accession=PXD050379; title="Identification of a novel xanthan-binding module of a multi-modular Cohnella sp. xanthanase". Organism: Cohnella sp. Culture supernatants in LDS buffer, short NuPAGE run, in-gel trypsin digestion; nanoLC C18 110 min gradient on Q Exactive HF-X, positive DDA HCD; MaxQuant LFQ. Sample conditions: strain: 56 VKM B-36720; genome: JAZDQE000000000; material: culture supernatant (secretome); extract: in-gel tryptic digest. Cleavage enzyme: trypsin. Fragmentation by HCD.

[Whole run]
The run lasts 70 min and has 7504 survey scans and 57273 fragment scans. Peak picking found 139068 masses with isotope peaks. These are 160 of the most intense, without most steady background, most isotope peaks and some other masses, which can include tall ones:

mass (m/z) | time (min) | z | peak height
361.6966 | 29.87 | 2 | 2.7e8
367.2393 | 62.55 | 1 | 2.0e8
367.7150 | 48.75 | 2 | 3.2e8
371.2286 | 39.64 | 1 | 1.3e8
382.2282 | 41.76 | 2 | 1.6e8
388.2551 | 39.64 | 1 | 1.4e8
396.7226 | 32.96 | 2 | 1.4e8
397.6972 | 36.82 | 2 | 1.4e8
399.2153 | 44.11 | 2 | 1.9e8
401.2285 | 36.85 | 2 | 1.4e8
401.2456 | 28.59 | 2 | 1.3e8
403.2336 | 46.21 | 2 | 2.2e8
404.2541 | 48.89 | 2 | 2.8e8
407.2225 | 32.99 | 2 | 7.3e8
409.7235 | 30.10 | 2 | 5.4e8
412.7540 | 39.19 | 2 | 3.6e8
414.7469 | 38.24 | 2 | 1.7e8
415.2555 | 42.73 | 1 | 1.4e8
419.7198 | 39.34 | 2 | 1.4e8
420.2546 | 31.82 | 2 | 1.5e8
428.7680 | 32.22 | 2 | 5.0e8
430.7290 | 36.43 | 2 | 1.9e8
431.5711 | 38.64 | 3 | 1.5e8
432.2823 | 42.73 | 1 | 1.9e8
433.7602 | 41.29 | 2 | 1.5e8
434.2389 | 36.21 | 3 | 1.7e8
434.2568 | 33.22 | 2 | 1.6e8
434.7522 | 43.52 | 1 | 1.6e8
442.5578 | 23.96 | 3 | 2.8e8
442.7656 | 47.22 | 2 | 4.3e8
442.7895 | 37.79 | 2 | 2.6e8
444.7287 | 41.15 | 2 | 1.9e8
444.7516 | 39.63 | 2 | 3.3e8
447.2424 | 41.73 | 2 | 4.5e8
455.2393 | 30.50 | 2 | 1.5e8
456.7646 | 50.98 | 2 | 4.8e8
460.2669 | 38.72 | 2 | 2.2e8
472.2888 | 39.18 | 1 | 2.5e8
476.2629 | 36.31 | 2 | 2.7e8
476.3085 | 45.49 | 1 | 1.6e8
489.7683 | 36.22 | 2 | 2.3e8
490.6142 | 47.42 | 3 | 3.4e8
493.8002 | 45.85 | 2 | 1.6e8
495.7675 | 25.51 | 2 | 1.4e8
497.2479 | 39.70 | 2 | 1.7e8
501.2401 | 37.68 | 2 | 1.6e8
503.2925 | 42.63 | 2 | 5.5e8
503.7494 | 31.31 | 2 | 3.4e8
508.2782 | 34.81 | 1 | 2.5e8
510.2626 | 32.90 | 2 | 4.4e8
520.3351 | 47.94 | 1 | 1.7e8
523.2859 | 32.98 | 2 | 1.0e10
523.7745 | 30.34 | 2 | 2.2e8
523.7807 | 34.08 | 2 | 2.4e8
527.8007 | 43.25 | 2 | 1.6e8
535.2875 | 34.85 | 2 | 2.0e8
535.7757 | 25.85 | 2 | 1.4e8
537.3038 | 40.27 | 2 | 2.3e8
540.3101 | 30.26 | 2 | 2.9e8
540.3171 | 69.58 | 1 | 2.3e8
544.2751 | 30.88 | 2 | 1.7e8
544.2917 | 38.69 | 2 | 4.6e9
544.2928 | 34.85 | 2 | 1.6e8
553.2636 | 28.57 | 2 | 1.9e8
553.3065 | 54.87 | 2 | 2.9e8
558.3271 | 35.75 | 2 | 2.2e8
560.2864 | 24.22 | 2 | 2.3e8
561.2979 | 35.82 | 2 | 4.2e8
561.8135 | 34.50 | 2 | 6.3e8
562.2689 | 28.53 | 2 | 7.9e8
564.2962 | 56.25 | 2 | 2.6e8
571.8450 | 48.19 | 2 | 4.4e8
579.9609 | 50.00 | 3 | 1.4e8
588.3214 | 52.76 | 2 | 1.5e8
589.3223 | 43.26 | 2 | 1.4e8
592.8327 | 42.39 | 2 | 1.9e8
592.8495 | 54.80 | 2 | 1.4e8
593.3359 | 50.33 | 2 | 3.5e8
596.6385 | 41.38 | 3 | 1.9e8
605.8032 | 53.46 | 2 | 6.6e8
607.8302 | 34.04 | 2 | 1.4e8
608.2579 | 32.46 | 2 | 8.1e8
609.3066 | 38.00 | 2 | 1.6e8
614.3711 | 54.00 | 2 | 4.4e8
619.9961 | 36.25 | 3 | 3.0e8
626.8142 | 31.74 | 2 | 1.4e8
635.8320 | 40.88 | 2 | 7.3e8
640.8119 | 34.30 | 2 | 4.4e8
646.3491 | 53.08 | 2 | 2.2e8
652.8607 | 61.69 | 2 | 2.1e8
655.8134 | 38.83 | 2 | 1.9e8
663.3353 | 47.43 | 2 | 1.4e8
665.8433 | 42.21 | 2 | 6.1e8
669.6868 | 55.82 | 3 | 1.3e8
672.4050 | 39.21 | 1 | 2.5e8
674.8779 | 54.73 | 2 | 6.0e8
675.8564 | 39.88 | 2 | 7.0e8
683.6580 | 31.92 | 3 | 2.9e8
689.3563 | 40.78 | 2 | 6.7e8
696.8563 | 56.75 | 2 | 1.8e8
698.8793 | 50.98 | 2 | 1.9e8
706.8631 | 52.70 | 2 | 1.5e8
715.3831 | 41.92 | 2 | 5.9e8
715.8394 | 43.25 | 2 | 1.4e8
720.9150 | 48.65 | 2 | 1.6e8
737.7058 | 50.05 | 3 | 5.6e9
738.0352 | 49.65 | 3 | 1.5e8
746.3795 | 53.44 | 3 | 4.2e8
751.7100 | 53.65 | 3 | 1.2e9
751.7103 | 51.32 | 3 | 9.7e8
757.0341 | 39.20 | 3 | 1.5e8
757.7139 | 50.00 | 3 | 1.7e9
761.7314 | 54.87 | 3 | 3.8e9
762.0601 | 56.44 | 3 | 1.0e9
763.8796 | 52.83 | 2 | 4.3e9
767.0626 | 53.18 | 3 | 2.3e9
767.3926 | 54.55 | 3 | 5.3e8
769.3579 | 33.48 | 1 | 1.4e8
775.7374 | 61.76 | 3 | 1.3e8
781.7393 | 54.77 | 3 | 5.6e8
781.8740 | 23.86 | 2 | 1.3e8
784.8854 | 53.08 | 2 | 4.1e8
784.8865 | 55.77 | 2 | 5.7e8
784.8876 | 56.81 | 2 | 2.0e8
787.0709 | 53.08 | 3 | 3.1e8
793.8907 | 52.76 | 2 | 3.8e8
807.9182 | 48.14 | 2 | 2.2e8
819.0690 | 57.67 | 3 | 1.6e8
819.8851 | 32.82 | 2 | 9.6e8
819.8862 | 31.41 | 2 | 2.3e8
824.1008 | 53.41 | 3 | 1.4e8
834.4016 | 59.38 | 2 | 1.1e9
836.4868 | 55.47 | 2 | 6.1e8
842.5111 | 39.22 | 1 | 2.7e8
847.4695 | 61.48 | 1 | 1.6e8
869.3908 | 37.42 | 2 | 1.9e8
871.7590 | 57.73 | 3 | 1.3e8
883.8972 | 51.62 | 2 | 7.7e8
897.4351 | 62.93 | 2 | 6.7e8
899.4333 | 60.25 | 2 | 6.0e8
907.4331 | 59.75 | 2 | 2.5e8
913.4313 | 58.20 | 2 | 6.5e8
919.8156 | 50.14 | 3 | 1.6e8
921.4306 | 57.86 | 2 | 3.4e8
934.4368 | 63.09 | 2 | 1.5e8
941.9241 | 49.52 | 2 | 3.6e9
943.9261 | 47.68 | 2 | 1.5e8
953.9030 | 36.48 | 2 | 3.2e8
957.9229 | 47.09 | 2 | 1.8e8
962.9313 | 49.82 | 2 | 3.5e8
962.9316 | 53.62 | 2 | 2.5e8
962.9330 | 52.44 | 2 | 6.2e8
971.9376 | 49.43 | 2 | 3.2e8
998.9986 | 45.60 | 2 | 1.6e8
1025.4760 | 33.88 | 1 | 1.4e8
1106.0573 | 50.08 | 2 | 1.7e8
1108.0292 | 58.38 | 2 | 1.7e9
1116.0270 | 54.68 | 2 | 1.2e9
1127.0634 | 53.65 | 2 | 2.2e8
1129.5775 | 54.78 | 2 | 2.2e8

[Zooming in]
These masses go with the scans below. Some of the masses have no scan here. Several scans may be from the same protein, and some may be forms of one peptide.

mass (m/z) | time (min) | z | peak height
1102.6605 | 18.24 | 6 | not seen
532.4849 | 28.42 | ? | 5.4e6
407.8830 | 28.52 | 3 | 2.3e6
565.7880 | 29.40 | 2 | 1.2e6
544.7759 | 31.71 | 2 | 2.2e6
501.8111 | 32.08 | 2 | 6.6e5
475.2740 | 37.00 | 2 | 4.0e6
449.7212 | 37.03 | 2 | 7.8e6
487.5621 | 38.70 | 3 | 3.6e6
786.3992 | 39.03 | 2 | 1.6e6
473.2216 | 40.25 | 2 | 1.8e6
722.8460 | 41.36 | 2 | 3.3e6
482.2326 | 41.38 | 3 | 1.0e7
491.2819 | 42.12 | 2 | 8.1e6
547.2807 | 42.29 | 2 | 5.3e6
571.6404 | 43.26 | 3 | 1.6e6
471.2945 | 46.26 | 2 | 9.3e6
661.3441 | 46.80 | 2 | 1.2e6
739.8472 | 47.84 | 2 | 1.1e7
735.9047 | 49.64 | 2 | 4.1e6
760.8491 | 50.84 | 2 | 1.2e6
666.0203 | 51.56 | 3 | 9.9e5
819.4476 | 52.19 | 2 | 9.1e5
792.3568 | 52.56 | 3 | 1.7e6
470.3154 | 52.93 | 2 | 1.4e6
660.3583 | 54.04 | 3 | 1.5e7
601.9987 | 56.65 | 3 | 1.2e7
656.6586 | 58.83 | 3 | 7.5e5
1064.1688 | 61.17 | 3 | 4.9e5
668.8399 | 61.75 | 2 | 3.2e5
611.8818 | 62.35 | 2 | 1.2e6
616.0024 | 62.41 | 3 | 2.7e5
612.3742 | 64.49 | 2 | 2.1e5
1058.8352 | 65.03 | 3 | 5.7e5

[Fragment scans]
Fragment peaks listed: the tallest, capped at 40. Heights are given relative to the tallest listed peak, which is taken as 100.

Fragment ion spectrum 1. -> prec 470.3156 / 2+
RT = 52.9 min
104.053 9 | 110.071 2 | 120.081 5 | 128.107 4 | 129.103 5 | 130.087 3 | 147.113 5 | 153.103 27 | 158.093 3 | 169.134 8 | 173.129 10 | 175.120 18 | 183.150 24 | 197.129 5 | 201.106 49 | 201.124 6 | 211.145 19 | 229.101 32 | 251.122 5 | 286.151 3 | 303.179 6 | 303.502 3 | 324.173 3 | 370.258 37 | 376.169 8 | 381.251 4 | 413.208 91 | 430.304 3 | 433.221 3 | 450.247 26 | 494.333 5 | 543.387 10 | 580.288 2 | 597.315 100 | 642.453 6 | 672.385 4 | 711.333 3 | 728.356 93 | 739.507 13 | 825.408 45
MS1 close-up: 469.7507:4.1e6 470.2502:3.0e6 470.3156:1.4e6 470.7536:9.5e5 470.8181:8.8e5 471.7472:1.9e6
Explained peaks:
mz,ion
147.11,y1 +K
430.30,y4 +AIV
543.39,y5 +L
642.45,y6 +V
739.51,y7 +P
370.26,y7++
201.12,b2 +LS
129.10,y1-H2O
130.09,y1-NH3
173.13,a2
Top candidate: LSPVLAIVK
Reliability: 0.90
Source protein: Phage portal protein (KB449_26425, A0ABT6TQL0, Cohnella hashimotonis)

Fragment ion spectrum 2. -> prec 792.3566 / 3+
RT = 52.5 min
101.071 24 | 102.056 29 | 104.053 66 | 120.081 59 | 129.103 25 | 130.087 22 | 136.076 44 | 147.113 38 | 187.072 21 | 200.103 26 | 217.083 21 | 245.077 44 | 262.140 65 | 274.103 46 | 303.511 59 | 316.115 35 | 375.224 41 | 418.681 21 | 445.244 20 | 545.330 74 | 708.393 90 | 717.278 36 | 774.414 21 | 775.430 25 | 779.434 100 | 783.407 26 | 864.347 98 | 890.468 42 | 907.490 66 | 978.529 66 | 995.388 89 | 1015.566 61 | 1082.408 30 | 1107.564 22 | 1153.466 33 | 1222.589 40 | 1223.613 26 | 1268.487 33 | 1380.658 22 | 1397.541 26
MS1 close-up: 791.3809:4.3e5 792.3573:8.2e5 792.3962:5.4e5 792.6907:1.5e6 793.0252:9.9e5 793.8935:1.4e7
Explained peaks:
mz,ion
147.11,y1 +K
262.14,y2 +D
375.22,y3 +I
545.33,y5 +GL
708.39,y6 +Y
779.43,y7 +A
907.49,y8 +Q
978.53,y9 +A
1107.56,y10 +E
1222.59,y11 +D
1380.66,y13 +SA
217.08,b2 +DT
717.28,b6
864.35,b7 +F
995.39,b8 +M
1082.41,b9 +S
1153.47,b10 +A
1268.49,b11 +D
1397.54,b12 +E
129.10,y1-H2O
130.09,y1-NH3
890.47,y8-NH3
445.24,y8-H2O++
187.07,int. AD
200.10,int. AQ
245.08,int. DE
274.10,int. SAD
316.12,int. ADE
101.07,imm Q
102.06,imm E
104.05,imm M
120.08,imm F
136.08,imm Y
Top candidate: DTDRDNFMSADEAQAYGLIDK
Reliability: 0.99
Source protein: ATP-dependent Clp protease proteolytic subunit (clpP, A0ABT6TET7, Cohnella hashimotonis)

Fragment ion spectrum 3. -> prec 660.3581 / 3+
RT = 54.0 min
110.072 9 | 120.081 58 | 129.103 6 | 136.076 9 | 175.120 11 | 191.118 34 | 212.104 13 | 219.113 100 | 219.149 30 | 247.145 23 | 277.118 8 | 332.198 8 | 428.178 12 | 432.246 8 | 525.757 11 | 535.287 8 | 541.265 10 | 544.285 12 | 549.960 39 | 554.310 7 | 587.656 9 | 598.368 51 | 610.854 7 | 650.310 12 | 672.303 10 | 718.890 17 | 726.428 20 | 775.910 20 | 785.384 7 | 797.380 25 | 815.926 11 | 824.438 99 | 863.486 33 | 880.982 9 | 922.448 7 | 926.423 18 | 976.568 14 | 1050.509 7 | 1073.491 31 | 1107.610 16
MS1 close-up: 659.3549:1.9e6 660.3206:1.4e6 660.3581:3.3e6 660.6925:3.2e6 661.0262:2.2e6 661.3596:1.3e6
Explained peaks:
mz,ion
175.12,y1 +R
598.37,y6
726.43,y7 +Q
863.49,y8 +H
432.25,y8++
976.57,y9 +I
1107.61,y10 +M
554.31,y10++
610.85,y11++ +I
718.89,y13++ +SE
775.91,y14++ +N
824.44,y15++ +P
549.96,y15+++
880.98,y16++ +L
587.66,y16+++
219.11,b2 +FA
332.20,b3 +L
815.93,b15-H2O++
191.12,a2
212.10,int. PN
428.18,int. PNSE
541.27,int. PNSEI
672.30,int. PNSEIM
110.07,imm H
120.08,imm F
Top candidate: FALPNSEIMIHQPLGGVR
Reliability: 0.99
Source protein: ATP-dependent Clp protease proteolytic subunit (clpP, A0ABT6TET7, Cohnella hashimotonis)

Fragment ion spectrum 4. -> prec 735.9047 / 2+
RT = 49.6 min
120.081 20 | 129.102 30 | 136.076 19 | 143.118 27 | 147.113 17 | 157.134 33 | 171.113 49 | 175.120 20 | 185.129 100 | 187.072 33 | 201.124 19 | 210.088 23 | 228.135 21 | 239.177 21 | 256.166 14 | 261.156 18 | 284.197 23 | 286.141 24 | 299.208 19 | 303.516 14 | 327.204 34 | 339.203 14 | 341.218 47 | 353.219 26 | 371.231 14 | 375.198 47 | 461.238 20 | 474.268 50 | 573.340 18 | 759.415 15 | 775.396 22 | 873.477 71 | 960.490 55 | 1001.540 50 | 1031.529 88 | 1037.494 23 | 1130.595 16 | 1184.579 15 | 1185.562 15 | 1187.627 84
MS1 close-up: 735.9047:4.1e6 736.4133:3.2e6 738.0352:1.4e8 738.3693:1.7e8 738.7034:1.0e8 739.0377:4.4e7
Explained peaks:
mz,ion
147.11,y1 +K
261.16,y2 +N
375.20,y3 +N
474.27,y4 +V
573.34,y5 +V
759.42,y6 +W
960.49,y8 +SN
1031.53,y9 +A
1130.60,y10 +V
1187.63,y11 +G
185.13,b2 +IA
284.20,b3 +V
341.22,b4 +G
129.10,y1-H2O
157.13,a2
143.12,int. AV-CO
171.11,int. AV
228.14,int. AVG
256.17,int. VGV
327.20,int. AVGV
Top candidate: IAVGVASNWVVNNK
Reliability: 0.90
Source protein: ABC transporter substrate-binding protein (KB449_10490, A0ABT6TEX3, Cohnella hashimotonis)

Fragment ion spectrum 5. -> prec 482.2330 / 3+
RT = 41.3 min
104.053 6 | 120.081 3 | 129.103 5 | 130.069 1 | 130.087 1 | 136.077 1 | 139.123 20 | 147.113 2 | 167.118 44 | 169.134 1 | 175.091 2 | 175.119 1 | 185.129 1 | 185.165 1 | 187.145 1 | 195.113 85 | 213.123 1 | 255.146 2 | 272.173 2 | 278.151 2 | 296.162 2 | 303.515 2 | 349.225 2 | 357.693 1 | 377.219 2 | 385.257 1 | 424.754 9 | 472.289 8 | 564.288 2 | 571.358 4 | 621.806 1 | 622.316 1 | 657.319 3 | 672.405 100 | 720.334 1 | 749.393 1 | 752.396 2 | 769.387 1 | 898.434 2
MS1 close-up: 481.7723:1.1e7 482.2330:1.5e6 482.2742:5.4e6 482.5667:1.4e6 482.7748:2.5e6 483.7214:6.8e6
Explained peaks:
mz,ion
147.11,y1 +K
622.32,y5
769.39,y6 +F
898.43,y7 +E
564.29,y9++ +TK
621.81,y10++ +D
657.32,y11++ +A
129.10,y1-H2O
130.09,y1-NH3
175.09,a2
104.05,imm M
120.08,imm F
Top candidate: MADTKEFQEFAK
Reliability: 0.90
Source protein: ABC transporter substrate-binding protein (KB449_10490, A0ABT6TEX3, Cohnella hashimotonis)

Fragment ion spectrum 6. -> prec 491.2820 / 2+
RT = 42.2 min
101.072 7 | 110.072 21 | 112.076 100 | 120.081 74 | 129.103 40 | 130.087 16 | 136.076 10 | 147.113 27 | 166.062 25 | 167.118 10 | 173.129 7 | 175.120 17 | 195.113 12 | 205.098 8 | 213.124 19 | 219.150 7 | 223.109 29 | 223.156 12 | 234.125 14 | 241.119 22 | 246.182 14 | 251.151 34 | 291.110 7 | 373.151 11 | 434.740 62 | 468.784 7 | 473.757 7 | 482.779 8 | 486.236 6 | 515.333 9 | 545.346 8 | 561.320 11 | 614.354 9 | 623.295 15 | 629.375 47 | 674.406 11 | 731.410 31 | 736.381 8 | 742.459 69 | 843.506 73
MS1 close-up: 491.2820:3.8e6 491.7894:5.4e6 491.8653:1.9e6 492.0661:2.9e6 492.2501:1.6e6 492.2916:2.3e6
Explained peaks:
mz,ion
147.11,y1 +K
246.18,y2 +V
545.35,y4 +WI
731.41,y6 +AD
434.74,y7++ +H
251.15,b2 +IH
623.30,b5 +ADW
736.38,b6 +I
129.10,y1-H2O
130.09,y1-NH3
223.16,a2
373.15,int. ADW
486.24,int. ADWI
110.07,imm H
Top candidate: IHADWIVK
Reliability: 0.99
Source protein: ATP-dependent Clp protease proteolytic subunit (clpP, A0ABT6TET7, Cohnella hashimotonis)

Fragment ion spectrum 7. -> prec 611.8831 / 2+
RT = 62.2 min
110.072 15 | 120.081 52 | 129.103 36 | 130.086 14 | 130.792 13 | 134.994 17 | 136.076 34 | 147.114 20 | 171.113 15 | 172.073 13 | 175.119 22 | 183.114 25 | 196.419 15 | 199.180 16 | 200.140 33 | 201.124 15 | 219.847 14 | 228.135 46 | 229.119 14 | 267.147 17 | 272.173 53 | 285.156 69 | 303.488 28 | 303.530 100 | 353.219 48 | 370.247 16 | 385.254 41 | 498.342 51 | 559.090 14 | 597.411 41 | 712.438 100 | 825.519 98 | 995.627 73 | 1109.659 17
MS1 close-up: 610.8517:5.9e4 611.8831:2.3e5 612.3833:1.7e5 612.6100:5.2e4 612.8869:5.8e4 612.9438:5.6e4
Explained peaks:
mz,ion
175.12,y1 +R
272.17,y2 +P
385.25,y3 +I
498.34,y4 +I
597.41,y5 +V
712.44,y6 +D
825.52,y7 +L
995.63,y9 +GL
1109.66,y10 +N
228.14,b2 +LN
285.16,b3 +G
267.15,b3-H2O
200.14,a2
171.11,int. GL
172.07,int. NG
201.12,int. LD-CO
229.12,int. LD
Top candidate: LNGLLDVIIPR
Reliability: 0.99
Source protein: Gamma-glutamyl phosphate reductase (proA, A0A3D9IAP2, Cohnella phaseoli)

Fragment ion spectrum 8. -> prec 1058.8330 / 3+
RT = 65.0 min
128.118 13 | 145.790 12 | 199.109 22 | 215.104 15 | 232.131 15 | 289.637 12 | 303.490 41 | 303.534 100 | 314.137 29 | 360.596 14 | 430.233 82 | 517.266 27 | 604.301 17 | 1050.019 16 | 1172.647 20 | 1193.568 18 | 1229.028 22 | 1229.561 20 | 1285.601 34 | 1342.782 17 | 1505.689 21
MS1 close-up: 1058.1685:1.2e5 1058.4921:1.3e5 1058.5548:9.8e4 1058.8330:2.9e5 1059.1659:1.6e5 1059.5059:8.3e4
Explained peaks:
mz,ion
232.13,y2 +NV
430.23,y4 +PT
517.27,y5 +S
604.30,y6 +S
1172.65,y11
1342.78,y13 +GL
1285.60,b23++
215.10,y2-NH3
199.11,int. PT
Top candidate: DTDRDN[+0.9840]FMSADEAQAYGLIDKVISSPTNV isolated at M+1
Reliability: 0.50
Runners-up: DTDRDNFMSADEAQAYGLIDKVISSPTNV isolated at M+2 (prob. 0.25); DTDRDNFMSADEAQ[+0.9840]AYGLIDKVISSPTNV isolated at M+1 (prob. 0.15)
Source protein: ATP-dependent Clp protease proteolytic subunit (clpP, A0ABT6TET7, Cohnella hashimotonis)

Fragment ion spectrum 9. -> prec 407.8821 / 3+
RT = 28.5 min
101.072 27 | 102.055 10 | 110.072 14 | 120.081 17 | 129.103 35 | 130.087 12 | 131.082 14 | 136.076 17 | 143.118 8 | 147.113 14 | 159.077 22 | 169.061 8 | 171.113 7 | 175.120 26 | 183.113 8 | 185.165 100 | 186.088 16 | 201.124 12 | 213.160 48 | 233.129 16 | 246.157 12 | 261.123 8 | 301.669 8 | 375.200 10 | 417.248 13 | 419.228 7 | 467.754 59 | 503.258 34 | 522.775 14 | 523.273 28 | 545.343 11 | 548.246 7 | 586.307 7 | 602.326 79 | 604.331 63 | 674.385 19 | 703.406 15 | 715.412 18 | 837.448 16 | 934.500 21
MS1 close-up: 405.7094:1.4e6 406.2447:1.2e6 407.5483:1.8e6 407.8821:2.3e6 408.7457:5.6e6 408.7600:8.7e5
Explained peaks:
mz,ion
175.12,y1 +R
417.25,y3 +IE
545.34,y4 +K
674.39,y5 +E
837.45,y6 +Y
419.23,y6++
934.50,y7 +P
467.75,y7++
159.08,b2 +TG
522.78,y8-H2O++
523.27,y8-NH3++
131.08,a2
101.07,imm Q
102.06,imm E
136.08,imm Y
Top candidate: TGQPYEKIER isolated at M+1
Reliability: 0.99
Source protein: ATP-dependent Clp protease proteolytic subunit (clpP, A0ABT6TET7, Cohnella hashimotonis)

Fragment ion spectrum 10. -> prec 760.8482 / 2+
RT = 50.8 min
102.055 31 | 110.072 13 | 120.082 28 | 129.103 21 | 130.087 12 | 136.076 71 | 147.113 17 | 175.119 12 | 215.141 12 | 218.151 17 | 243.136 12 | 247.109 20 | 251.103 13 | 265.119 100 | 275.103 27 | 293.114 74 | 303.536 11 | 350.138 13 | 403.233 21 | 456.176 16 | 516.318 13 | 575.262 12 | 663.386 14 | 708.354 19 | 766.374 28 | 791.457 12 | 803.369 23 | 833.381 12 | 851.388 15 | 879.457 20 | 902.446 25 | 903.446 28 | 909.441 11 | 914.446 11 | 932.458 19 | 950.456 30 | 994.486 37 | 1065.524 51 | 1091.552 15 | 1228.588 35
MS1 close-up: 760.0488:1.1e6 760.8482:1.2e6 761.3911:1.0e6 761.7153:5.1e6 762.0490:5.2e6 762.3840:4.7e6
Explained peaks:
mz,ion
147.11,y1 +K
218.15,y2 +A
766.37,y7
879.46,y8 +L
994.49,y9 +D
1065.52,y10 +A
1228.59,y11 +Y
293.11,b2 +[+42.0106]-SY
456.18,b3 +Y
129.10,y1-H2O
130.09,y1-NH3
275.10,b2-H2O
102.06,a1
265.12,a2
350.14,int. YAD
120.08,imm F
136.08,imm Y
Top candidate: [+42.0106]-SYYADLSNEAFAK
Reliability: 0.80
Runners-up: something unlisted (prob. 0.20)
Source protein: ABC transporter substrate-binding protein (KB449_10490, A0ABT6TEX3, Cohnella hashimotonis), if the peptide is right

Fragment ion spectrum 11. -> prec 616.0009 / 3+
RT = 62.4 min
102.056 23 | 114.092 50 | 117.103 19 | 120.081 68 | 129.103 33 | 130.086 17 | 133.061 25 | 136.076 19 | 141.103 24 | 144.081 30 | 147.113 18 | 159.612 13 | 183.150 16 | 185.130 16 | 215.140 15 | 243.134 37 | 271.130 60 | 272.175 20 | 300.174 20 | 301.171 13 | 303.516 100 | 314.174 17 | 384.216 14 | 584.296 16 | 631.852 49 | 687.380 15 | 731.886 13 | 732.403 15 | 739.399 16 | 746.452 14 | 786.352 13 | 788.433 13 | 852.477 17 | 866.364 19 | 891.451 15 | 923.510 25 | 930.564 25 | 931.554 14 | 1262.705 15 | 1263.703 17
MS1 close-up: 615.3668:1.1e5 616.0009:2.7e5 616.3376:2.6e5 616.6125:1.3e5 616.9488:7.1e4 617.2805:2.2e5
Explained peaks:
mz,ion
147.11,y1 +K
739.40,y6
852.48,y7 +L
923.51,y8 +A
1262.71,y11 +PLE
631.85,y11++
731.89,y13++ +AE
788.43,y14++ +I
271.13,b2 +[+42.0106]-VE
384.22,b3 +I
584.30,b5 +AE
129.10,y1-H2O
130.09,y1-NH3
687.38,y12-H2O++
114.09,a1
243.13,a2
185.13,int. IA
314.17,int. EIA
102.06,imm E
136.08,imm Y
1263.70,y11 13C
Top candidate: [+42.0106]-VEIAEPLEALAETYKK
Reliability: 0.35
Runners-up: something unlisted (prob. 0.65)
Source protein: ABC transporter substrate-binding protein (KB449_10490, A0ABT6TEX3, Cohnella hashimotonis), if the peptide is right

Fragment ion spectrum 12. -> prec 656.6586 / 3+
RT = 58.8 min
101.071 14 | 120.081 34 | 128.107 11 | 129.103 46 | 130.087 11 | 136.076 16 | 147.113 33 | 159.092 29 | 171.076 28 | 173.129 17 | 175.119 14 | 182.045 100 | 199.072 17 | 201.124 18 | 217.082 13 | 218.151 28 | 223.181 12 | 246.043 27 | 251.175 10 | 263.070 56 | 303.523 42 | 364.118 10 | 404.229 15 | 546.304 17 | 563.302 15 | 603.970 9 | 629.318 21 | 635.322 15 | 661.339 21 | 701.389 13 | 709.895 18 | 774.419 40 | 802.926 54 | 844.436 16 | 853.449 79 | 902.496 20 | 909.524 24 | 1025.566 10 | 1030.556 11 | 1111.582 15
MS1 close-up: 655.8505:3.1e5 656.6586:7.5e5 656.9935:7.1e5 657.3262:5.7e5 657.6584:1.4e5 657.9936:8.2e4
Explained peaks:
mz,ion
147.11,y1 +K
218.15,y2 +A
404.23,y3 +W
546.30,y5 +AA
774.42,y7 +LD
709.90,y12++
802.93,y14++ +GE
853.45,y15++ +T
263.07,b2 +DM[+15.9949]
364.12,b3 +T
129.10,y1-H2O
130.09,y1-NH3
201.12,y2-NH3
199.07,b2-CH4SO
635.32,parent-CH4SO+++
101.07,imm Q
120.08,imm F
159.09,imm W
Top candidate: DM[+15.9949]TGEQFLK[+14.0157]NLDAAWAK
Reliability: 0.65
Runners-up: DM[+15.9949]TGEQFLKNLD[+14.0157]AAWAK (prob. 0.20); something unlisted (prob. 0.15)
Source protein: ABC transporter substrate-binding protein (KB449_10490, A0ABT6TEX3, Cohnella hashimotonis)

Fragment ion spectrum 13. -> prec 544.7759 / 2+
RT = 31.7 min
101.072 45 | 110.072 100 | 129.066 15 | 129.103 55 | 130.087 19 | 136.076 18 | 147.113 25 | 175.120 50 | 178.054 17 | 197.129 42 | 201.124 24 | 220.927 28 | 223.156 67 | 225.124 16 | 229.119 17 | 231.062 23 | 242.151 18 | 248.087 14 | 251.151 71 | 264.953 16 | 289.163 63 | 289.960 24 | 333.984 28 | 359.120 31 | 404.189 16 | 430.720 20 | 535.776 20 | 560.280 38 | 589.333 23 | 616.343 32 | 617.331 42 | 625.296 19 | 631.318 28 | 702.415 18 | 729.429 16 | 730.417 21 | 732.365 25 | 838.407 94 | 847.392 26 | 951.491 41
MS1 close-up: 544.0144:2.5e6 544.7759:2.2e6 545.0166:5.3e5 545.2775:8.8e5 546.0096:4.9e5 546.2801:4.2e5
Explained peaks:
mz,ion
175.12,y1 +R
625.30,y5
838.41,y7 +NV
951.49,y8 +L
251.15,b2 +HL
223.16,a2
535.78,parent-H2O++
110.07,imm H
136.08,imm Y
Top candidate: HLNVTAYDR
Reliability: 0.90
Source protein: Phage portal protein (KB449_26425, A0ABT6TQL0, Cohnella hashimotonis)

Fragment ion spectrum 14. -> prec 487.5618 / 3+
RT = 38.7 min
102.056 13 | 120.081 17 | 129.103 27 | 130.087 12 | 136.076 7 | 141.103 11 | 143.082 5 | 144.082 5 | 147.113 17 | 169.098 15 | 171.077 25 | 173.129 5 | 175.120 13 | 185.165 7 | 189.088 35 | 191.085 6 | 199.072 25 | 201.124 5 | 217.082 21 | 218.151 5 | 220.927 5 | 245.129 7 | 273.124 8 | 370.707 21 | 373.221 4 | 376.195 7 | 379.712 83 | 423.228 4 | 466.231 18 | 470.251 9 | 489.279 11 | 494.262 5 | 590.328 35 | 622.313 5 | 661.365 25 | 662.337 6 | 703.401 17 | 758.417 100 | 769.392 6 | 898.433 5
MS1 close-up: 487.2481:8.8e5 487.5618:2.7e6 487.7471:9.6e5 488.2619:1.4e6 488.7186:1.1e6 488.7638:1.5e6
Against scan 5, this peptide measures about 15.99 Da heavier. The peaks in common include scan 5's y1, y5, y6 and y7.
Explained peaks:
mz,ion
147.11,y1 +K
218.15,y2 +A
494.26,y4 +EF
622.31,y5 +Q
769.39,y6 +F
898.43,y7 +E
129.10,y1-H2O
130.09,y1-NH3
201.12,y2-NH3
376.20,y6-H2O++
273.12,b5-H2O++
191.09,a2
466.23,parent-CH4SO+++
102.06,imm E
120.08,imm F
Top candidate: M[+15.9949]ADTKEFQEFAK
Reliability: 0.90
Source protein: ABC transporter substrate-binding protein (KB449_10490, A0ABT6TEX3, Cohnella hashimotonis)

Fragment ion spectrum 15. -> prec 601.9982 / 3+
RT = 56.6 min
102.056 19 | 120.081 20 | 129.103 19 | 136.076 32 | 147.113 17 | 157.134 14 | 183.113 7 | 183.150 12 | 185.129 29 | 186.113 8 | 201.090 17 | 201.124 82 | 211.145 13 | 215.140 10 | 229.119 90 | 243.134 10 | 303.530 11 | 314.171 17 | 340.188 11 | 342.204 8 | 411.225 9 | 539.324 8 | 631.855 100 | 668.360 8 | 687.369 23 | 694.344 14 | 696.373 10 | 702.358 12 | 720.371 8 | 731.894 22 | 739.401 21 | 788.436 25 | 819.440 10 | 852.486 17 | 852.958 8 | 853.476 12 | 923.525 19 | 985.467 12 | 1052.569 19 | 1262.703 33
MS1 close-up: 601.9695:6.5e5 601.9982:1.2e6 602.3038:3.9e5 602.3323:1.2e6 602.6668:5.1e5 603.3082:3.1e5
Explained peaks:
mz,ion
147.11,y1 +K
539.32,y4 +TYK
668.36,y5 +E
739.40,y6 +A
852.49,y7 +L
923.53,y8 +A
1052.57,y9 +E
1262.70,y11 +PL
631.86,y11++
696.37,y12++ +E
731.89,y13++ +A
788.44,y14++ +I
852.96,y15++ +E
229.12,b2 +VE
342.20,b3 +I
129.10,y1-H2O
687.37,y12-H2O++
201.12,a2
157.13,int. IA-CO
183.15,int. PL-CO
185.13,int. IA
201.09,int. AE
211.15,int. PL
215.14,int. EI-CO
243.13,int. EI
314.17,int. EIA
340.19,int. EPL
411.23,int. IAEP
102.06,imm E
136.08,imm Y
Top candidate: VEIAEPLEALAETYKK
Reliability: 0.99
Source protein: ABC transporter substrate-binding protein (KB449_10490, A0ABT6TEX3, Cohnella hashimotonis)

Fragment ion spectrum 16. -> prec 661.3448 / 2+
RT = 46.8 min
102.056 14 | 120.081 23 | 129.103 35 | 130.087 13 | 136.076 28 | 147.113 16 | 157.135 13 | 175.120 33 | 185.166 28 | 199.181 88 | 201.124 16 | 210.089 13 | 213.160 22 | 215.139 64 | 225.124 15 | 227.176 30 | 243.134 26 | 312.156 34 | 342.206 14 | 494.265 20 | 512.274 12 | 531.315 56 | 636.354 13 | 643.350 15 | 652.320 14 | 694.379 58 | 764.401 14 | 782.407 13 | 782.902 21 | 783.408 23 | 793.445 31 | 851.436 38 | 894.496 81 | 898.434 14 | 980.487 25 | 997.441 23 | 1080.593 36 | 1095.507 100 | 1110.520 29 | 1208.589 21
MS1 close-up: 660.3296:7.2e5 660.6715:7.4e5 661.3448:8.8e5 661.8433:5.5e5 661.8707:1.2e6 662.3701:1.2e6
Explained peaks:
mz,ion
175.12,y1 +R
636.35,y5
764.40,y6 +Q
851.44,y7 +S
980.49,y8 +E
1095.51,y9 +D
1208.59,y10 +L
227.18,b2 +IL
342.21,b3 +D
199.18,a2
102.06,imm E
120.08,imm F
Top candidate: ILDESQNSFLR
Reliability: 0.99
Source protein: ABC transporter substrate-binding protein (KB449_02780, A0ABT6TAJ9, Cohnella hashimotonis)
Further peaks fit a co-eluting peptide: ELSVTVYPTVSK, 2+, precursor 661.87. Ions: y1 147.11, b2 243.13, y5 531.32, y6 694.38, y7 793.45, y8 894.50, y10 1080.59

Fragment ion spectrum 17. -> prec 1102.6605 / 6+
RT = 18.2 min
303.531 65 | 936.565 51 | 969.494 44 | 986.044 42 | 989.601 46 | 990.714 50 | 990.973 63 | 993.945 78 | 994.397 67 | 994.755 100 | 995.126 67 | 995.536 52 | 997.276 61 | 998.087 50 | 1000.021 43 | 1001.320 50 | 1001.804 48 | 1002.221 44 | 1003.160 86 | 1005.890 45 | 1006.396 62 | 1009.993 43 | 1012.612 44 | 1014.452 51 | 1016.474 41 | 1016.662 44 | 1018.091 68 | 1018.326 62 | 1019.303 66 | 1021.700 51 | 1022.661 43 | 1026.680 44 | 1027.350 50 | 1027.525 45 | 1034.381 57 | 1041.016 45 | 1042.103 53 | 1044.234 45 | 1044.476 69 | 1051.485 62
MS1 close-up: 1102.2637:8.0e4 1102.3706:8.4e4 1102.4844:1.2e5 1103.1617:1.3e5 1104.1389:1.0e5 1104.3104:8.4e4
Explained peaks: -
Top candidate: unidentified

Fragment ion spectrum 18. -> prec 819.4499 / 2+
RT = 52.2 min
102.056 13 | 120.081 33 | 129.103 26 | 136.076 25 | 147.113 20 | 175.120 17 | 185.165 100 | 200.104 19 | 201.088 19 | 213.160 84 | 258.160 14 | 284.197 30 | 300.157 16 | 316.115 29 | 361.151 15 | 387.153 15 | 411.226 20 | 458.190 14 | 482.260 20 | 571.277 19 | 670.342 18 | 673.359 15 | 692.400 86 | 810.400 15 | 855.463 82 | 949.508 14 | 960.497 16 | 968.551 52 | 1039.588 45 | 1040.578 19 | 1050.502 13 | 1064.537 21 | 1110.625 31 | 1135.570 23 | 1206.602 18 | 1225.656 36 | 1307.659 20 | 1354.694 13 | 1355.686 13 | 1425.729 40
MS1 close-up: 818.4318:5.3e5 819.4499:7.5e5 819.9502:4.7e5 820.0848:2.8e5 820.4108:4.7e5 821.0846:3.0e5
Explained peaks:
mz,ion
147.11,y1 +K
411.23,y3 +YT
482.26,y4 +A
692.40,y6 +PI
855.46,y7 +Y
968.55,y8 +I
1039.59,y9 +A
1110.63,y10 +A
1225.66,y11 +D
1354.69,y12 +E
1425.73,y13 +A
213.16,b2 +IV
284.20,b3 +A
670.34,b7
129.10,y1-H2O
185.17,a2
201.09,int. AE
300.16,int. VAE
316.12,int. AED
387.15,int. AEDA
102.06,imm E
136.08,imm Y
1355.69,y12 13C
Top candidate: IVAEDAAIYPIAYTK
Reliability: 0.99
Source protein: ABC transporter substrate-binding protein (KB449_02780, A0ABT6TAJ9, Cohnella hashimotonis)

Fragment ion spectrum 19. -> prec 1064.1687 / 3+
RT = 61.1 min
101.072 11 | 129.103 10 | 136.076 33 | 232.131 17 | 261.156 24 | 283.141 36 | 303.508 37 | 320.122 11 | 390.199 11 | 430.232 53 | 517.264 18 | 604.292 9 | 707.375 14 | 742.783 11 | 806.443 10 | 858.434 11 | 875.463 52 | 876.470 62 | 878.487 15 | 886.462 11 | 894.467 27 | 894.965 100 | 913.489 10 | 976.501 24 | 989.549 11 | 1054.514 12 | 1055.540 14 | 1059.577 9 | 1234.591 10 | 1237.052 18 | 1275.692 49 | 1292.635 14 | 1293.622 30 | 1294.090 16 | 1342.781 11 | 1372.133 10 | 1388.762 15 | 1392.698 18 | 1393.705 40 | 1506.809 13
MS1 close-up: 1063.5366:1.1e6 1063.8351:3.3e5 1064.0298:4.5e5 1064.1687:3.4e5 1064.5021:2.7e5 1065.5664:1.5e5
Explained peaks:
mz,ion
232.13,y2 +NV
430.23,y4 +PT
517.26,y5 +S
604.29,y6 +S
1059.58,y10
1342.78,y13 +GLI
1293.62,y24++
742.78,b13++
101.07,imm Q
136.08,imm Y
Top candidate: DTDRDNFM[+15.9949]SADEAQAYGLIDKVISSPTNV isolated at M+2
Reliability: 0.75
Runners-up: DTDRDNFM[+15.9949]SADEAQ[+0.9840]AYGLIDKVISSPTNV isolated at M+1 (prob. 0.05); something unlisted (prob. 0.20)
Source protein: ATP-dependent Clp protease proteolytic subunit (clpP, A0ABT6TET7, Cohnella hashimotonis)

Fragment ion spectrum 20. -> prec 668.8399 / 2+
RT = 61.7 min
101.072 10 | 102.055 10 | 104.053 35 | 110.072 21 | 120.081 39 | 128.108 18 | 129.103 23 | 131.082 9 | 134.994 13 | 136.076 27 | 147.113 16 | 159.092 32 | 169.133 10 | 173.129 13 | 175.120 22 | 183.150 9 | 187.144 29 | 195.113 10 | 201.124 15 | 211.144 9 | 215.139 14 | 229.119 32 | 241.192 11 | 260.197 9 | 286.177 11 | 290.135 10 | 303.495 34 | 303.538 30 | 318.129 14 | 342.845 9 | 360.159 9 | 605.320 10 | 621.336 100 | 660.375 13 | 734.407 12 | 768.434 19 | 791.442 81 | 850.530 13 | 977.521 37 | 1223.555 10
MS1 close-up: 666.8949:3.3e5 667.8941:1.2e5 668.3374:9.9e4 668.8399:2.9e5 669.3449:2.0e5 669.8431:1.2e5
Explained peaks:
mz,ion
175.12,y1 +R
621.34,y5
791.44,y7 +GL
977.52,y8 +W
229.12,b2 +LD
360.16,b3 +M
201.12,a2
183.15,int. LP-CO
211.14,int. LP
290.14,int. MW-CO
318.13,int. MW
104.05,imm M
120.08,imm F
159.09,imm W
Top candidate: LDMWGLPFTTR
Reliability: 0.99
Source protein: Ribonuclease R (rnr, A0ABT6TPK6, Cohnella hashimotonis)

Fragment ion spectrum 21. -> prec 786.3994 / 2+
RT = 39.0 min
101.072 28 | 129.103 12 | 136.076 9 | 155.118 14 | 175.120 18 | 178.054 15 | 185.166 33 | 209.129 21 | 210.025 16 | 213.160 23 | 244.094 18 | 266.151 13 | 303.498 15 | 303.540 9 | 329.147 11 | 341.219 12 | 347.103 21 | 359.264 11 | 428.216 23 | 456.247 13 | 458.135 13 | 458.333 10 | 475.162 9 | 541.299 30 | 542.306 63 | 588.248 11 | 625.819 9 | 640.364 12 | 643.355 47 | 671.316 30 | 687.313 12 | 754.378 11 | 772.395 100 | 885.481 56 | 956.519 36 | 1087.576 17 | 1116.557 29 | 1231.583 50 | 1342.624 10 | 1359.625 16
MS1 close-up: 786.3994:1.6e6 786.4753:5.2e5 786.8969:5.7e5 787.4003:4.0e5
Explained peaks:
mz,ion
175.12,y1 +R
542.31,y5
643.36,y6 +T
772.40,y7 +E
885.48,y8 +I
956.52,y9 +A
1116.56,y10 +C[+57.0215]
1231.58,y11 +D
1359.63,y12 +Q
213.16,b2 +VL
341.22,b3 +Q
456.25,b4 +D
687.31,b6 +C[+57.0215]A
671.32,y12-H2O++
185.17,a2
244.09,int. QD
347.10,int. DC[+57.0215]A
475.16,int. QDC[+57.0215]A
101.07,imm Q
Top candidate: VLQDC[+57.0215]AIETPAQAR
Reliability: 0.99
Source protein: Phage portal protein (KB449_26425, A0ABT6TQL0, Cohnella hashimotonis)

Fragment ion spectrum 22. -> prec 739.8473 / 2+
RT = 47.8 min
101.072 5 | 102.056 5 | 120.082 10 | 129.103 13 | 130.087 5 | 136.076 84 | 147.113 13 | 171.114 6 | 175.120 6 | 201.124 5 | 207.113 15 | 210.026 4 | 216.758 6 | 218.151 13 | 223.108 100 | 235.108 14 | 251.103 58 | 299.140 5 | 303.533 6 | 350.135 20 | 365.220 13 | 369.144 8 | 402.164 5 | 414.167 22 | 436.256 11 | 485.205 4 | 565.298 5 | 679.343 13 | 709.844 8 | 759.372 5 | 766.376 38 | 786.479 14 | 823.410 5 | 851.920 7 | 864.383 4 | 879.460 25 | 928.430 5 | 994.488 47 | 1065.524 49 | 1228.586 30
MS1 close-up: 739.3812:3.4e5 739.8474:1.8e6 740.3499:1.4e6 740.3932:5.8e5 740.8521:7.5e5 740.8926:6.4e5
Explained peaks:
mz,ion
147.11,y1 +K
218.15,y2 +A
365.22,y3 +F
436.26,y4 +A
565.30,y5 +E
679.34,y6 +N
766.38,y7 +S
879.46,y8 +L
994.49,y9 +D
1065.52,y10 +A
1228.59,y11 +Y
251.10,b2 +SY
414.17,b3 +Y
485.21,b4 +A
129.10,y1-H2O
130.09,y1-NH3
201.12,y2-NH3
223.11,a2
207.11,int. YA-CO
235.11,int. YA
350.14,int. YAD
402.16,int. SNEA
102.06,imm E
120.08,imm F
136.08,imm Y
Top candidate: SYYADLSNEAFAK
Reliability: 0.99
Source protein: ABC transporter substrate-binding protein (KB449_10490, A0ABT6TEX3, Cohnella hashimotonis)

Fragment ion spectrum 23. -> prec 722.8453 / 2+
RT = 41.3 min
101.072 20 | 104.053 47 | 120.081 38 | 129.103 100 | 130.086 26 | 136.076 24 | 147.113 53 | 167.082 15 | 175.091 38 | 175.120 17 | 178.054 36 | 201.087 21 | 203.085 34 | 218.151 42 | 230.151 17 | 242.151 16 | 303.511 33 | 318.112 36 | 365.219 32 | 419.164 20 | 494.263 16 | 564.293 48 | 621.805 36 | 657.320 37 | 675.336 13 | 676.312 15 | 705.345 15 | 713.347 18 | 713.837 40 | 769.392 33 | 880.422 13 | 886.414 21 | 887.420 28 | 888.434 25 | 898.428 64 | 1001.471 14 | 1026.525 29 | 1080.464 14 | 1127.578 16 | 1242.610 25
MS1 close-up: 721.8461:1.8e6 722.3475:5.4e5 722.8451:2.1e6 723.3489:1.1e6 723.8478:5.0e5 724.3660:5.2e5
Same neutral mass as scan 5, at another charge and at about the same time. Recurring here: that scan's y1, y6, y7, y9++, y10++ and y11++.
Explained peaks:
mz,ion
147.11,y1 +K
218.15,y2 +A
365.22,y3 +F
494.26,y4 +E
769.39,y6 +FQ
898.43,y7 +E
1026.53,y8 +K
1127.58,y9 +T
564.29,y9++
1242.61,y10 +D
621.81,y10++
657.32,y11++ +A
203.09,b2 +MA
318.11,b3 +D
419.16,b4 +T
1080.46,b9
129.10,y1-H2O
130.09,y1-NH3
880.42,y7-H2O
175.09,a2
713.84,parent-H2O++
230.15,int. TK
101.07,imm Q
104.05,imm M
120.08,imm F
Top candidate: MADTKEFQEFAK
Reliability: 0.99
Source protein: ABC transporter substrate-binding protein (KB449_10490, A0ABT6TEX3, Cohnella hashimotonis)

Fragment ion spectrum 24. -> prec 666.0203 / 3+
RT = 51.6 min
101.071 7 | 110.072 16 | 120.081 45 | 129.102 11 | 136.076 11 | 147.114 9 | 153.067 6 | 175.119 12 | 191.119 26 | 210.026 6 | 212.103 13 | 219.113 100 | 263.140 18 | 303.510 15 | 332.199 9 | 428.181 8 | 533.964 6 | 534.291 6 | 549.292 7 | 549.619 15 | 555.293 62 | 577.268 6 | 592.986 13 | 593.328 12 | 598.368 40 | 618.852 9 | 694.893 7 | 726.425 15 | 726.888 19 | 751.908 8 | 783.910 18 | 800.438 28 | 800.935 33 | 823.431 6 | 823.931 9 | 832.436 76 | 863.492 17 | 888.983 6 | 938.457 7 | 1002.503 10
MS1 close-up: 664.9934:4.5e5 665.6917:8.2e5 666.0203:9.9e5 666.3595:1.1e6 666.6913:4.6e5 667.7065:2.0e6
Explained peaks:
mz,ion
175.12,y1 +R
598.37,y6
726.43,y7 +Q
863.49,y8 +H
618.85,y11++ +IM[+15.9949]I
726.89,y13++ +SE
783.91,y14++ +N
832.44,y15++ +P
555.29,y15+++
888.98,y16++ +L
592.99,y16+++
219.11,b2 +FA
332.20,b3 +L
694.89,y13-CH4SO++
751.91,y14-CH4SO++
800.44,y15-CH4SO++
823.43,y15-H2O++
823.93,b15-H2O++
191.12,a2
212.10,int. PN
428.18,int. PNSE
101.07,imm Q
110.07,imm H
120.08,imm F
800.94,y15-CH4SO++ 13C
Top candidate: FALPNSEIM[+15.9949]IHQPLGGVR isolated at M+1
Reliability: 0.99
Source protein: ATP-dependent Clp protease proteolytic subunit (clpP, A0ABT6TET7, Cohnella hashimotonis)

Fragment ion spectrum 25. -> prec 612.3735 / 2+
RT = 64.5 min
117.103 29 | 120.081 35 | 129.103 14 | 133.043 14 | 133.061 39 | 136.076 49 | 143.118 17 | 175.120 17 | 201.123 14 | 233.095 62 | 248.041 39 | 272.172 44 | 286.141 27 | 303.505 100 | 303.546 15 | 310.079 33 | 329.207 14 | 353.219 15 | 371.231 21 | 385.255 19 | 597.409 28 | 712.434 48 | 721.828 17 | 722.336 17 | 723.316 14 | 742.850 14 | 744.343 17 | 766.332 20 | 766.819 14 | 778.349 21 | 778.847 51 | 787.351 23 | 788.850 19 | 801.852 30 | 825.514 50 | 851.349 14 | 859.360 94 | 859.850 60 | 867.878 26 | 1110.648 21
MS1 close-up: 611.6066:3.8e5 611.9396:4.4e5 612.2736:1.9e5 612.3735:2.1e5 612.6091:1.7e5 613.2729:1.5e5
Against scan 7, the neutral mass is about 0.98 Da heavier. Shared peaks include that scan's y1, y2, y3, y5, y6 and y7. Moved by the same mass: scan 7's b3 to 286.14, y10 to 1110.65.
Explained peaks:
mz,ion
175.12,y1 +R
272.17,y2 +P
385.26,y3 +I
597.41,y5 +VI
712.43,y6 +D
825.51,y7 +L
1110.65,y10 +N[+0.9840]GL
286.14,b3 +LN[+0.9840]G
201.12,a2
Top candidate: LN[+0.9840]GLLDVIIPR
Reliability: 0.99
Source protein: Gamma-glutamyl phosphate reductase (proA, A0A3D9IAP2, Cohnella phaseoli)

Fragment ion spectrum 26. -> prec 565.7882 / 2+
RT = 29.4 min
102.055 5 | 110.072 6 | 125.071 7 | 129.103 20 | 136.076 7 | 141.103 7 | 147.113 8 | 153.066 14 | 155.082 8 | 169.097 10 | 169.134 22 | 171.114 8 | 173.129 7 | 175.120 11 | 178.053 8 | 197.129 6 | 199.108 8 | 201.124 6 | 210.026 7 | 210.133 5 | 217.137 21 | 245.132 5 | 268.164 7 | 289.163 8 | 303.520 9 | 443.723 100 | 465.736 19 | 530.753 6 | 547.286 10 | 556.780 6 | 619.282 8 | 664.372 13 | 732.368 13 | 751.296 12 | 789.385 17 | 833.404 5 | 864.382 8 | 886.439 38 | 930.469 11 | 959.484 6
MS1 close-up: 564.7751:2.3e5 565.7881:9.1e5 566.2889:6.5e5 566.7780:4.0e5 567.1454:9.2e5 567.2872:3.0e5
Explained peaks:
mz,ion
175.12,y1 +R
547.29,y5
732.37,y7 +GQ
789.39,y8 +G
886.44,y9 +P
443.72,y9++
245.13,b2 +LM
217.14,a2
556.78,parent-H2O++
155.08,int. PG
102.06,imm E
Top candidate: LMPGGQTAAER
Reliability: 0.90
Source protein: Phage portal protein (KB449_26425, A0ABT6TQL0, Cohnella hashimotonis)

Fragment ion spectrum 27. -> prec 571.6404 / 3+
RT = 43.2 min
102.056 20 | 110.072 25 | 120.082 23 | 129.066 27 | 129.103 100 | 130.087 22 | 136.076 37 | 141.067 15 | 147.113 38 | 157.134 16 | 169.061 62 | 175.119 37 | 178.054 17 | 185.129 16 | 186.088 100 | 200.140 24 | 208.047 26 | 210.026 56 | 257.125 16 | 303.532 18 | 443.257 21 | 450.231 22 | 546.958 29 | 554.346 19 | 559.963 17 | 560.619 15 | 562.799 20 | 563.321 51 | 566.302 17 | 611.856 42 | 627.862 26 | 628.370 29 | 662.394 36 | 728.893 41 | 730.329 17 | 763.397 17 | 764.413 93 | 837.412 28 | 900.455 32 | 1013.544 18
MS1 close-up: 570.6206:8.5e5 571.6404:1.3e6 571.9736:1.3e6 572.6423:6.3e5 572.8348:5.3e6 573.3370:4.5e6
Explained peaks:
mz,ion
147.11,y1 +K
763.40,y6
900.46,y7 +H
1013.54,y8 +I
627.86,y10++ +IK
728.89,y12++ +SD
764.41,y13++ +A
186.09,b2 +GQ
257.13,b3 +A
129.10,y1-H2O
130.09,y1-NH3
169.06,b2-NH3
110.07,imm H
628.37,y10++ 13C
Top candidate: GQASDIKIHADW[+31.9898]IVK
Reliability: 0.85
Runners-up: something unlisted (prob. 0.15)
Source protein: ATP-dependent Clp protease proteolytic subunit (clpP, A0ABT6TET7, Cohnella hashimotonis)

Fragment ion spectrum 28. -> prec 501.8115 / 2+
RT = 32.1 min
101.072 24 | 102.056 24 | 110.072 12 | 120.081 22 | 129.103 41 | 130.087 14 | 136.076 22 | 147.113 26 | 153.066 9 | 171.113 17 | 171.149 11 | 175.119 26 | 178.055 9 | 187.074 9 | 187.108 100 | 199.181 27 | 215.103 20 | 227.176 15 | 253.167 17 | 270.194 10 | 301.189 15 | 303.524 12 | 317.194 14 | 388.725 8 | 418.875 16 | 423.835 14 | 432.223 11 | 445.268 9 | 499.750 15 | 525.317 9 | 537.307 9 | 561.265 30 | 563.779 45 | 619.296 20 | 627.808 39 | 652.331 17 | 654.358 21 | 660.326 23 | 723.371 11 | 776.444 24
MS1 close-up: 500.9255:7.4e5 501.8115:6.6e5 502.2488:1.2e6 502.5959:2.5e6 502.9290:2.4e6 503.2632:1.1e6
Explained peaks:
mz,ion
147.11,y1 +K
776.44,y6
388.73,y6++
445.27,y7++ +L
227.18,b2 +LL
129.10,y1-H2O
130.09,y1-NH3
199.18,a2
102.06,imm E
110.07,imm H
Top candidate: LLLEHHLK
Reliability: 0.55
Runners-up: something unlisted (prob. 0.45)
Source protein: Metal-sensitive transcriptional regulator (KB449_24590, A0ABT6TMR8, Cohnella hashimotonis), if the peptide is right

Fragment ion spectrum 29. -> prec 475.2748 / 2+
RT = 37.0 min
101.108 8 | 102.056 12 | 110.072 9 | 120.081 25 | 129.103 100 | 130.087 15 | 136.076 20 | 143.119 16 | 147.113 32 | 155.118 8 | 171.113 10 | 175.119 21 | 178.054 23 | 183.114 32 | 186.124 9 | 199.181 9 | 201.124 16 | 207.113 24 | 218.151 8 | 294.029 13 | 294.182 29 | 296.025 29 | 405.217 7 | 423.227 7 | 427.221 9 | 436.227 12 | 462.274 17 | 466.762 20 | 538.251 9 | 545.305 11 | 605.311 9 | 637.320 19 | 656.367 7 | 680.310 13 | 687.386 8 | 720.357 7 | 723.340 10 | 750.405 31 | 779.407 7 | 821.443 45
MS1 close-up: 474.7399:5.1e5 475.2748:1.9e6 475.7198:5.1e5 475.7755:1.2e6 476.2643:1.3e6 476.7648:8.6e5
Explained peaks:
mz,ion
147.11,y1 +K
294.18,y2 +F
423.23,y3 +E
538.25,y4 +D
637.32,y5 +V
750.41,y6 +I
821.44,y7 +A
656.37,b6
129.10,y1-H2O
130.09,y1-NH3
405.22,y3-H2O
183.11,b2-NH3
101.11,a1
466.76,parent-NH3++
102.06,imm E
120.08,imm F
Top candidate: KAIVDEFK
Reliability: 0.99
Source protein: ABC transporter substrate-binding protein (KB449_10490, A0ABT6TEX3, Cohnella hashimotonis)

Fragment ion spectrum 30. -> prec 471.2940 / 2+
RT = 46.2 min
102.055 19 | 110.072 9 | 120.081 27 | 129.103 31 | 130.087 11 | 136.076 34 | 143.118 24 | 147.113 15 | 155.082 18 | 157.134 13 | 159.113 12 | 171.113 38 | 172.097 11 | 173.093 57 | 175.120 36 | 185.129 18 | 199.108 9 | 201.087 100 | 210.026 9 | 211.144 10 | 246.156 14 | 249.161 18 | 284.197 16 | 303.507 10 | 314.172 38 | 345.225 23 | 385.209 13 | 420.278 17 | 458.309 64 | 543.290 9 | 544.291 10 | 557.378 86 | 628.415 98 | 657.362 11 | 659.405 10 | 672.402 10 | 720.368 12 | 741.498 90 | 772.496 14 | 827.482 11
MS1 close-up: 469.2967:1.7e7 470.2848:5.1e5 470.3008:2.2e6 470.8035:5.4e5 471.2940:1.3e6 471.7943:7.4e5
Explained peaks:
mz,ion
175.12,y1 +R
557.38,y5
628.42,y6 +A
741.50,y7 +L
201.09,b2 +[+42.0106]-SA
314.17,b3 +L
385.21,b4 +A
102.06,a1
173.09,a2
143.12,int. LG-CO
157.13,int. AL-CO
171.11,int. LG
185.13,int. AL
284.20,int. LLG
Top candidate: [+42.0106]-SALALLGVR
Reliability: 0.85
Runners-up: something unlisted (prob. 0.15)
Source protein: Putative ATPase (DFP98_1059, A0A3D9KES8, Cohnella phaseoli)

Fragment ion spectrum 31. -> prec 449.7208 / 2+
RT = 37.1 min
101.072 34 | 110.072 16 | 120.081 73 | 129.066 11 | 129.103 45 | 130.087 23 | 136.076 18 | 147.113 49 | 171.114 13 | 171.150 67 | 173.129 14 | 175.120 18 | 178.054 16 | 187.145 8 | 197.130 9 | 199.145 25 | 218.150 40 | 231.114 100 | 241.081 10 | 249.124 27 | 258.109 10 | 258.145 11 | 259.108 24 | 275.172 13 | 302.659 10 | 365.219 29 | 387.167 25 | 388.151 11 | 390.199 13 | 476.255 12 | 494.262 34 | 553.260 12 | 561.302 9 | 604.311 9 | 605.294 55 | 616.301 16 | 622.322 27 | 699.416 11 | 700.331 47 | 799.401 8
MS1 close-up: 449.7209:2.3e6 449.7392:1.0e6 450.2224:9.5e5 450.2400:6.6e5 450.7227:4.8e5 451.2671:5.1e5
Relative to scan 23, the neutral mass is about 546.25 Da lighter. Recurring here: scan 23's y1, y2, y3 and y4.
Explained peaks:
mz,ion
147.11,y1 +K
218.15,y2 +A
365.22,y3 +F
494.26,y4 +E
622.32,y5 +Q
129.10,y1-H2O
130.09,y1-NH3
476.26,y4-H2O
604.31,y5-H2O
605.29,y5-NH3
302.66,y5-H2O++
259.11,b2-H2O
387.17,b3-H2O
388.15,b3-NH3
249.12,a2
258.11,int. QE
101.07,imm Q
120.08,imm F
Top candidate: EFQEFAK
Reliability: 0.99
Source protein: ABC transporter substrate-binding protein (KB449_10490, A0ABT6TEX3, Cohnella hashimotonis)

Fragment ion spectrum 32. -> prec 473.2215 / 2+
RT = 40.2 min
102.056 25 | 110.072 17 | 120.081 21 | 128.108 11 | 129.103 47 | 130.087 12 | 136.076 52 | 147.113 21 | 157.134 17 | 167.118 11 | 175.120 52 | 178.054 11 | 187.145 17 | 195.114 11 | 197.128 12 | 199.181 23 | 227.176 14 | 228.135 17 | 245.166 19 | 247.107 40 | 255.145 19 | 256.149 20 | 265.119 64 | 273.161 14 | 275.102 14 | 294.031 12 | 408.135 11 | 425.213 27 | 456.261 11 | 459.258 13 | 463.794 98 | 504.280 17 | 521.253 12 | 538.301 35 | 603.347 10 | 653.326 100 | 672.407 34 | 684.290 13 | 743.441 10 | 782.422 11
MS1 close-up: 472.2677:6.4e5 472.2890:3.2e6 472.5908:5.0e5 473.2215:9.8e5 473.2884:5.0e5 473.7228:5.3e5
Explained peaks:
mz,ion
175.12,y1 +R
425.21,y3 +YS
538.30,y4 +I
653.33,y5 +D
684.29,b5
275.10,b2-H2O
102.06,a1
265.12,a2
136.08,imm Y
Top candidate: [+42.0106]-SYDIYSR
Reliability: 0.90
Source protein: ATP-dependent Clp protease proteolytic subunit (clpP, A0ABT6TET7, Cohnella hashimotonis)

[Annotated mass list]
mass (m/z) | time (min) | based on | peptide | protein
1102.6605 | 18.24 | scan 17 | unassigned | -
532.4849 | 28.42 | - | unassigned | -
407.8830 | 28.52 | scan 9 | TGQPYEKIER isolated at M+1 | clpP
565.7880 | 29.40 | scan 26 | LMPGGQTAAER | Phage portal protein (A0ABT6TQL0)
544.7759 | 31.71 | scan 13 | HLNVTAYDR | Phage portal protein (A0ABT6TQL0)
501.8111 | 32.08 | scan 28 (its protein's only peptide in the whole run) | LLLEHHLK (uncertain) | Metal-sensitive transcriptional regulator (A0ABT6TMR8), if the peptide is right (rests on one peptide)
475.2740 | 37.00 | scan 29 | KAIVDEFK | ABC transporter substrate-binding protein (A0ABT6TEX3)
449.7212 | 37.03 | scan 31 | EFQEFAK | ABC transporter substrate-binding protein (A0ABT6TEX3)
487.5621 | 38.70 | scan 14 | M[+15.9949]ADTKEFQEFAK | ABC transporter substrate-binding protein (A0ABT6TEX3)
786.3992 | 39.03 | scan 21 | VLQDC[+57.0215]AIETPAQAR | Phage portal protein (A0ABT6TQL0)
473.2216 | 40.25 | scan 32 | [+42.0106]-SYDIYSR | clpP
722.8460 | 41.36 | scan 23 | MADTKEFQEFAK | ABC transporter substrate-binding protein (A0ABT6TEX3)
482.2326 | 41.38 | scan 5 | MADTKEFQEFAK | ABC transporter substrate-binding protein (A0ABT6TEX3)
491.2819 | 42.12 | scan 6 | IHADWIVK | clpP
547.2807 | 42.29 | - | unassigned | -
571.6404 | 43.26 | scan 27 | GQASDIKIHADW[+31.9898]IVK | clpP
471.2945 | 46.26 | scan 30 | [+42.0106]-SALALLGVR | Putative ATPase (A0A3D9KES8)
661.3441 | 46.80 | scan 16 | ILDESQNSFLR | ABC transporter substrate-binding protein (A0ABT6TAJ9)
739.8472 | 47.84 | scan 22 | SYYADLSNEAFAK | ABC transporter substrate-binding protein (A0ABT6TEX3)
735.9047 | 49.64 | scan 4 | IAVGVASNWVVNNK | ABC transporter substrate-binding protein (A0ABT6TEX3)
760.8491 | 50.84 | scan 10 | [+42.0106]-SYYADLSNEAFAK (uncertain) | ABC transporter substrate-binding protein (A0ABT6TEX3), if the peptide is right
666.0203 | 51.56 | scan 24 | FALPNSEIM[+15.9949]IHQPLGGVR isolated at M+1 | clpP
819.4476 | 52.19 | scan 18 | IVAEDAAIYPIAYTK | ABC transporter substrate-binding protein (A0ABT6TAJ9)
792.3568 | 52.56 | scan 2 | DTDRDNFMSADEAQAYGLIDK | clpP
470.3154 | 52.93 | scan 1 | LSPVLAIVK | Phage portal protein (A0ABT6TQL0)
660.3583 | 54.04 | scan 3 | FALPNSEIMIHQPLGGVR | clpP
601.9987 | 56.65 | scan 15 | VEIAEPLEALAETYKK | ABC transporter substrate-binding protein (A0ABT6TEX3)
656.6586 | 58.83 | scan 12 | DM[+15.9949]TGEQFLK[+14.0157]NLDAAWAK (site uncertain) | ABC transporter substrate-binding protein (A0ABT6TEX3)
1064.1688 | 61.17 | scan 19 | DTDRDNFM[+15.9949]SADEAQAYGLIDKVISSPTNV isolated at M+2 (uncertain) | clpP
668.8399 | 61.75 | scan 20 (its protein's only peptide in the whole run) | LDMWGLPFTTR | rnr (rests on one peptide)
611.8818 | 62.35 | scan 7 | LNGLLDVIIPR | proA
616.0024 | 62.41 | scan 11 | [+42.0106]-VEIAEPLEALAETYKK (only a guess) | ABC transporter substrate-binding protein (A0ABT6TEX3), if the peptide is right
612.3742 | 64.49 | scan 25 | LN[+0.9840]GLLDVIIPR | proA
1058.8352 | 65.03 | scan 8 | DTDRDN[+0.9840]FMSADEAQAYGLIDKVISSPTNV isolated at M+1 (uncertain) | clpP

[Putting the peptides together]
- Scans 1, 13, 21 and 26: 4 peptides of Phage portal protein (KB449_26425, A0ABT6TQL0, Cohnella hashimotonis). These scans cover residues 87-95, 107-117, 222-230 and 242-255 of its 323 residues.
- Scans 2, 3, 6, 8, 9, 19, 24, 27 and 32: 7 peptides of ATP-dependent Clp protease proteolytic subunit (clpP, A0ABT6TET7, Cohnella hashimotonis). These scans cover residues 17-23, 113-145 and 158-196 of its 196 residues.
- Scans 4, 5, 12, 14, 15, 22, 23, 29 and 31: 7 peptides of ABC transporter substrate-binding protein (KB449_10490, A0ABT6TEX3, Cohnella hashimotonis). These scans cover residues 48-63, 109-121, 218-229, 294-307, 331-338 and 396-412 of its 415 residues. Scans 10 and 11 may belong here too.
- Scans 16 and 18: 2 peptides of ABC transporter substrate-binding protein (KB449_02780, A0ABT6TAJ9, Cohnella hashimotonis). These scans cover residues 150-160 and 503-517 of its 549 residues.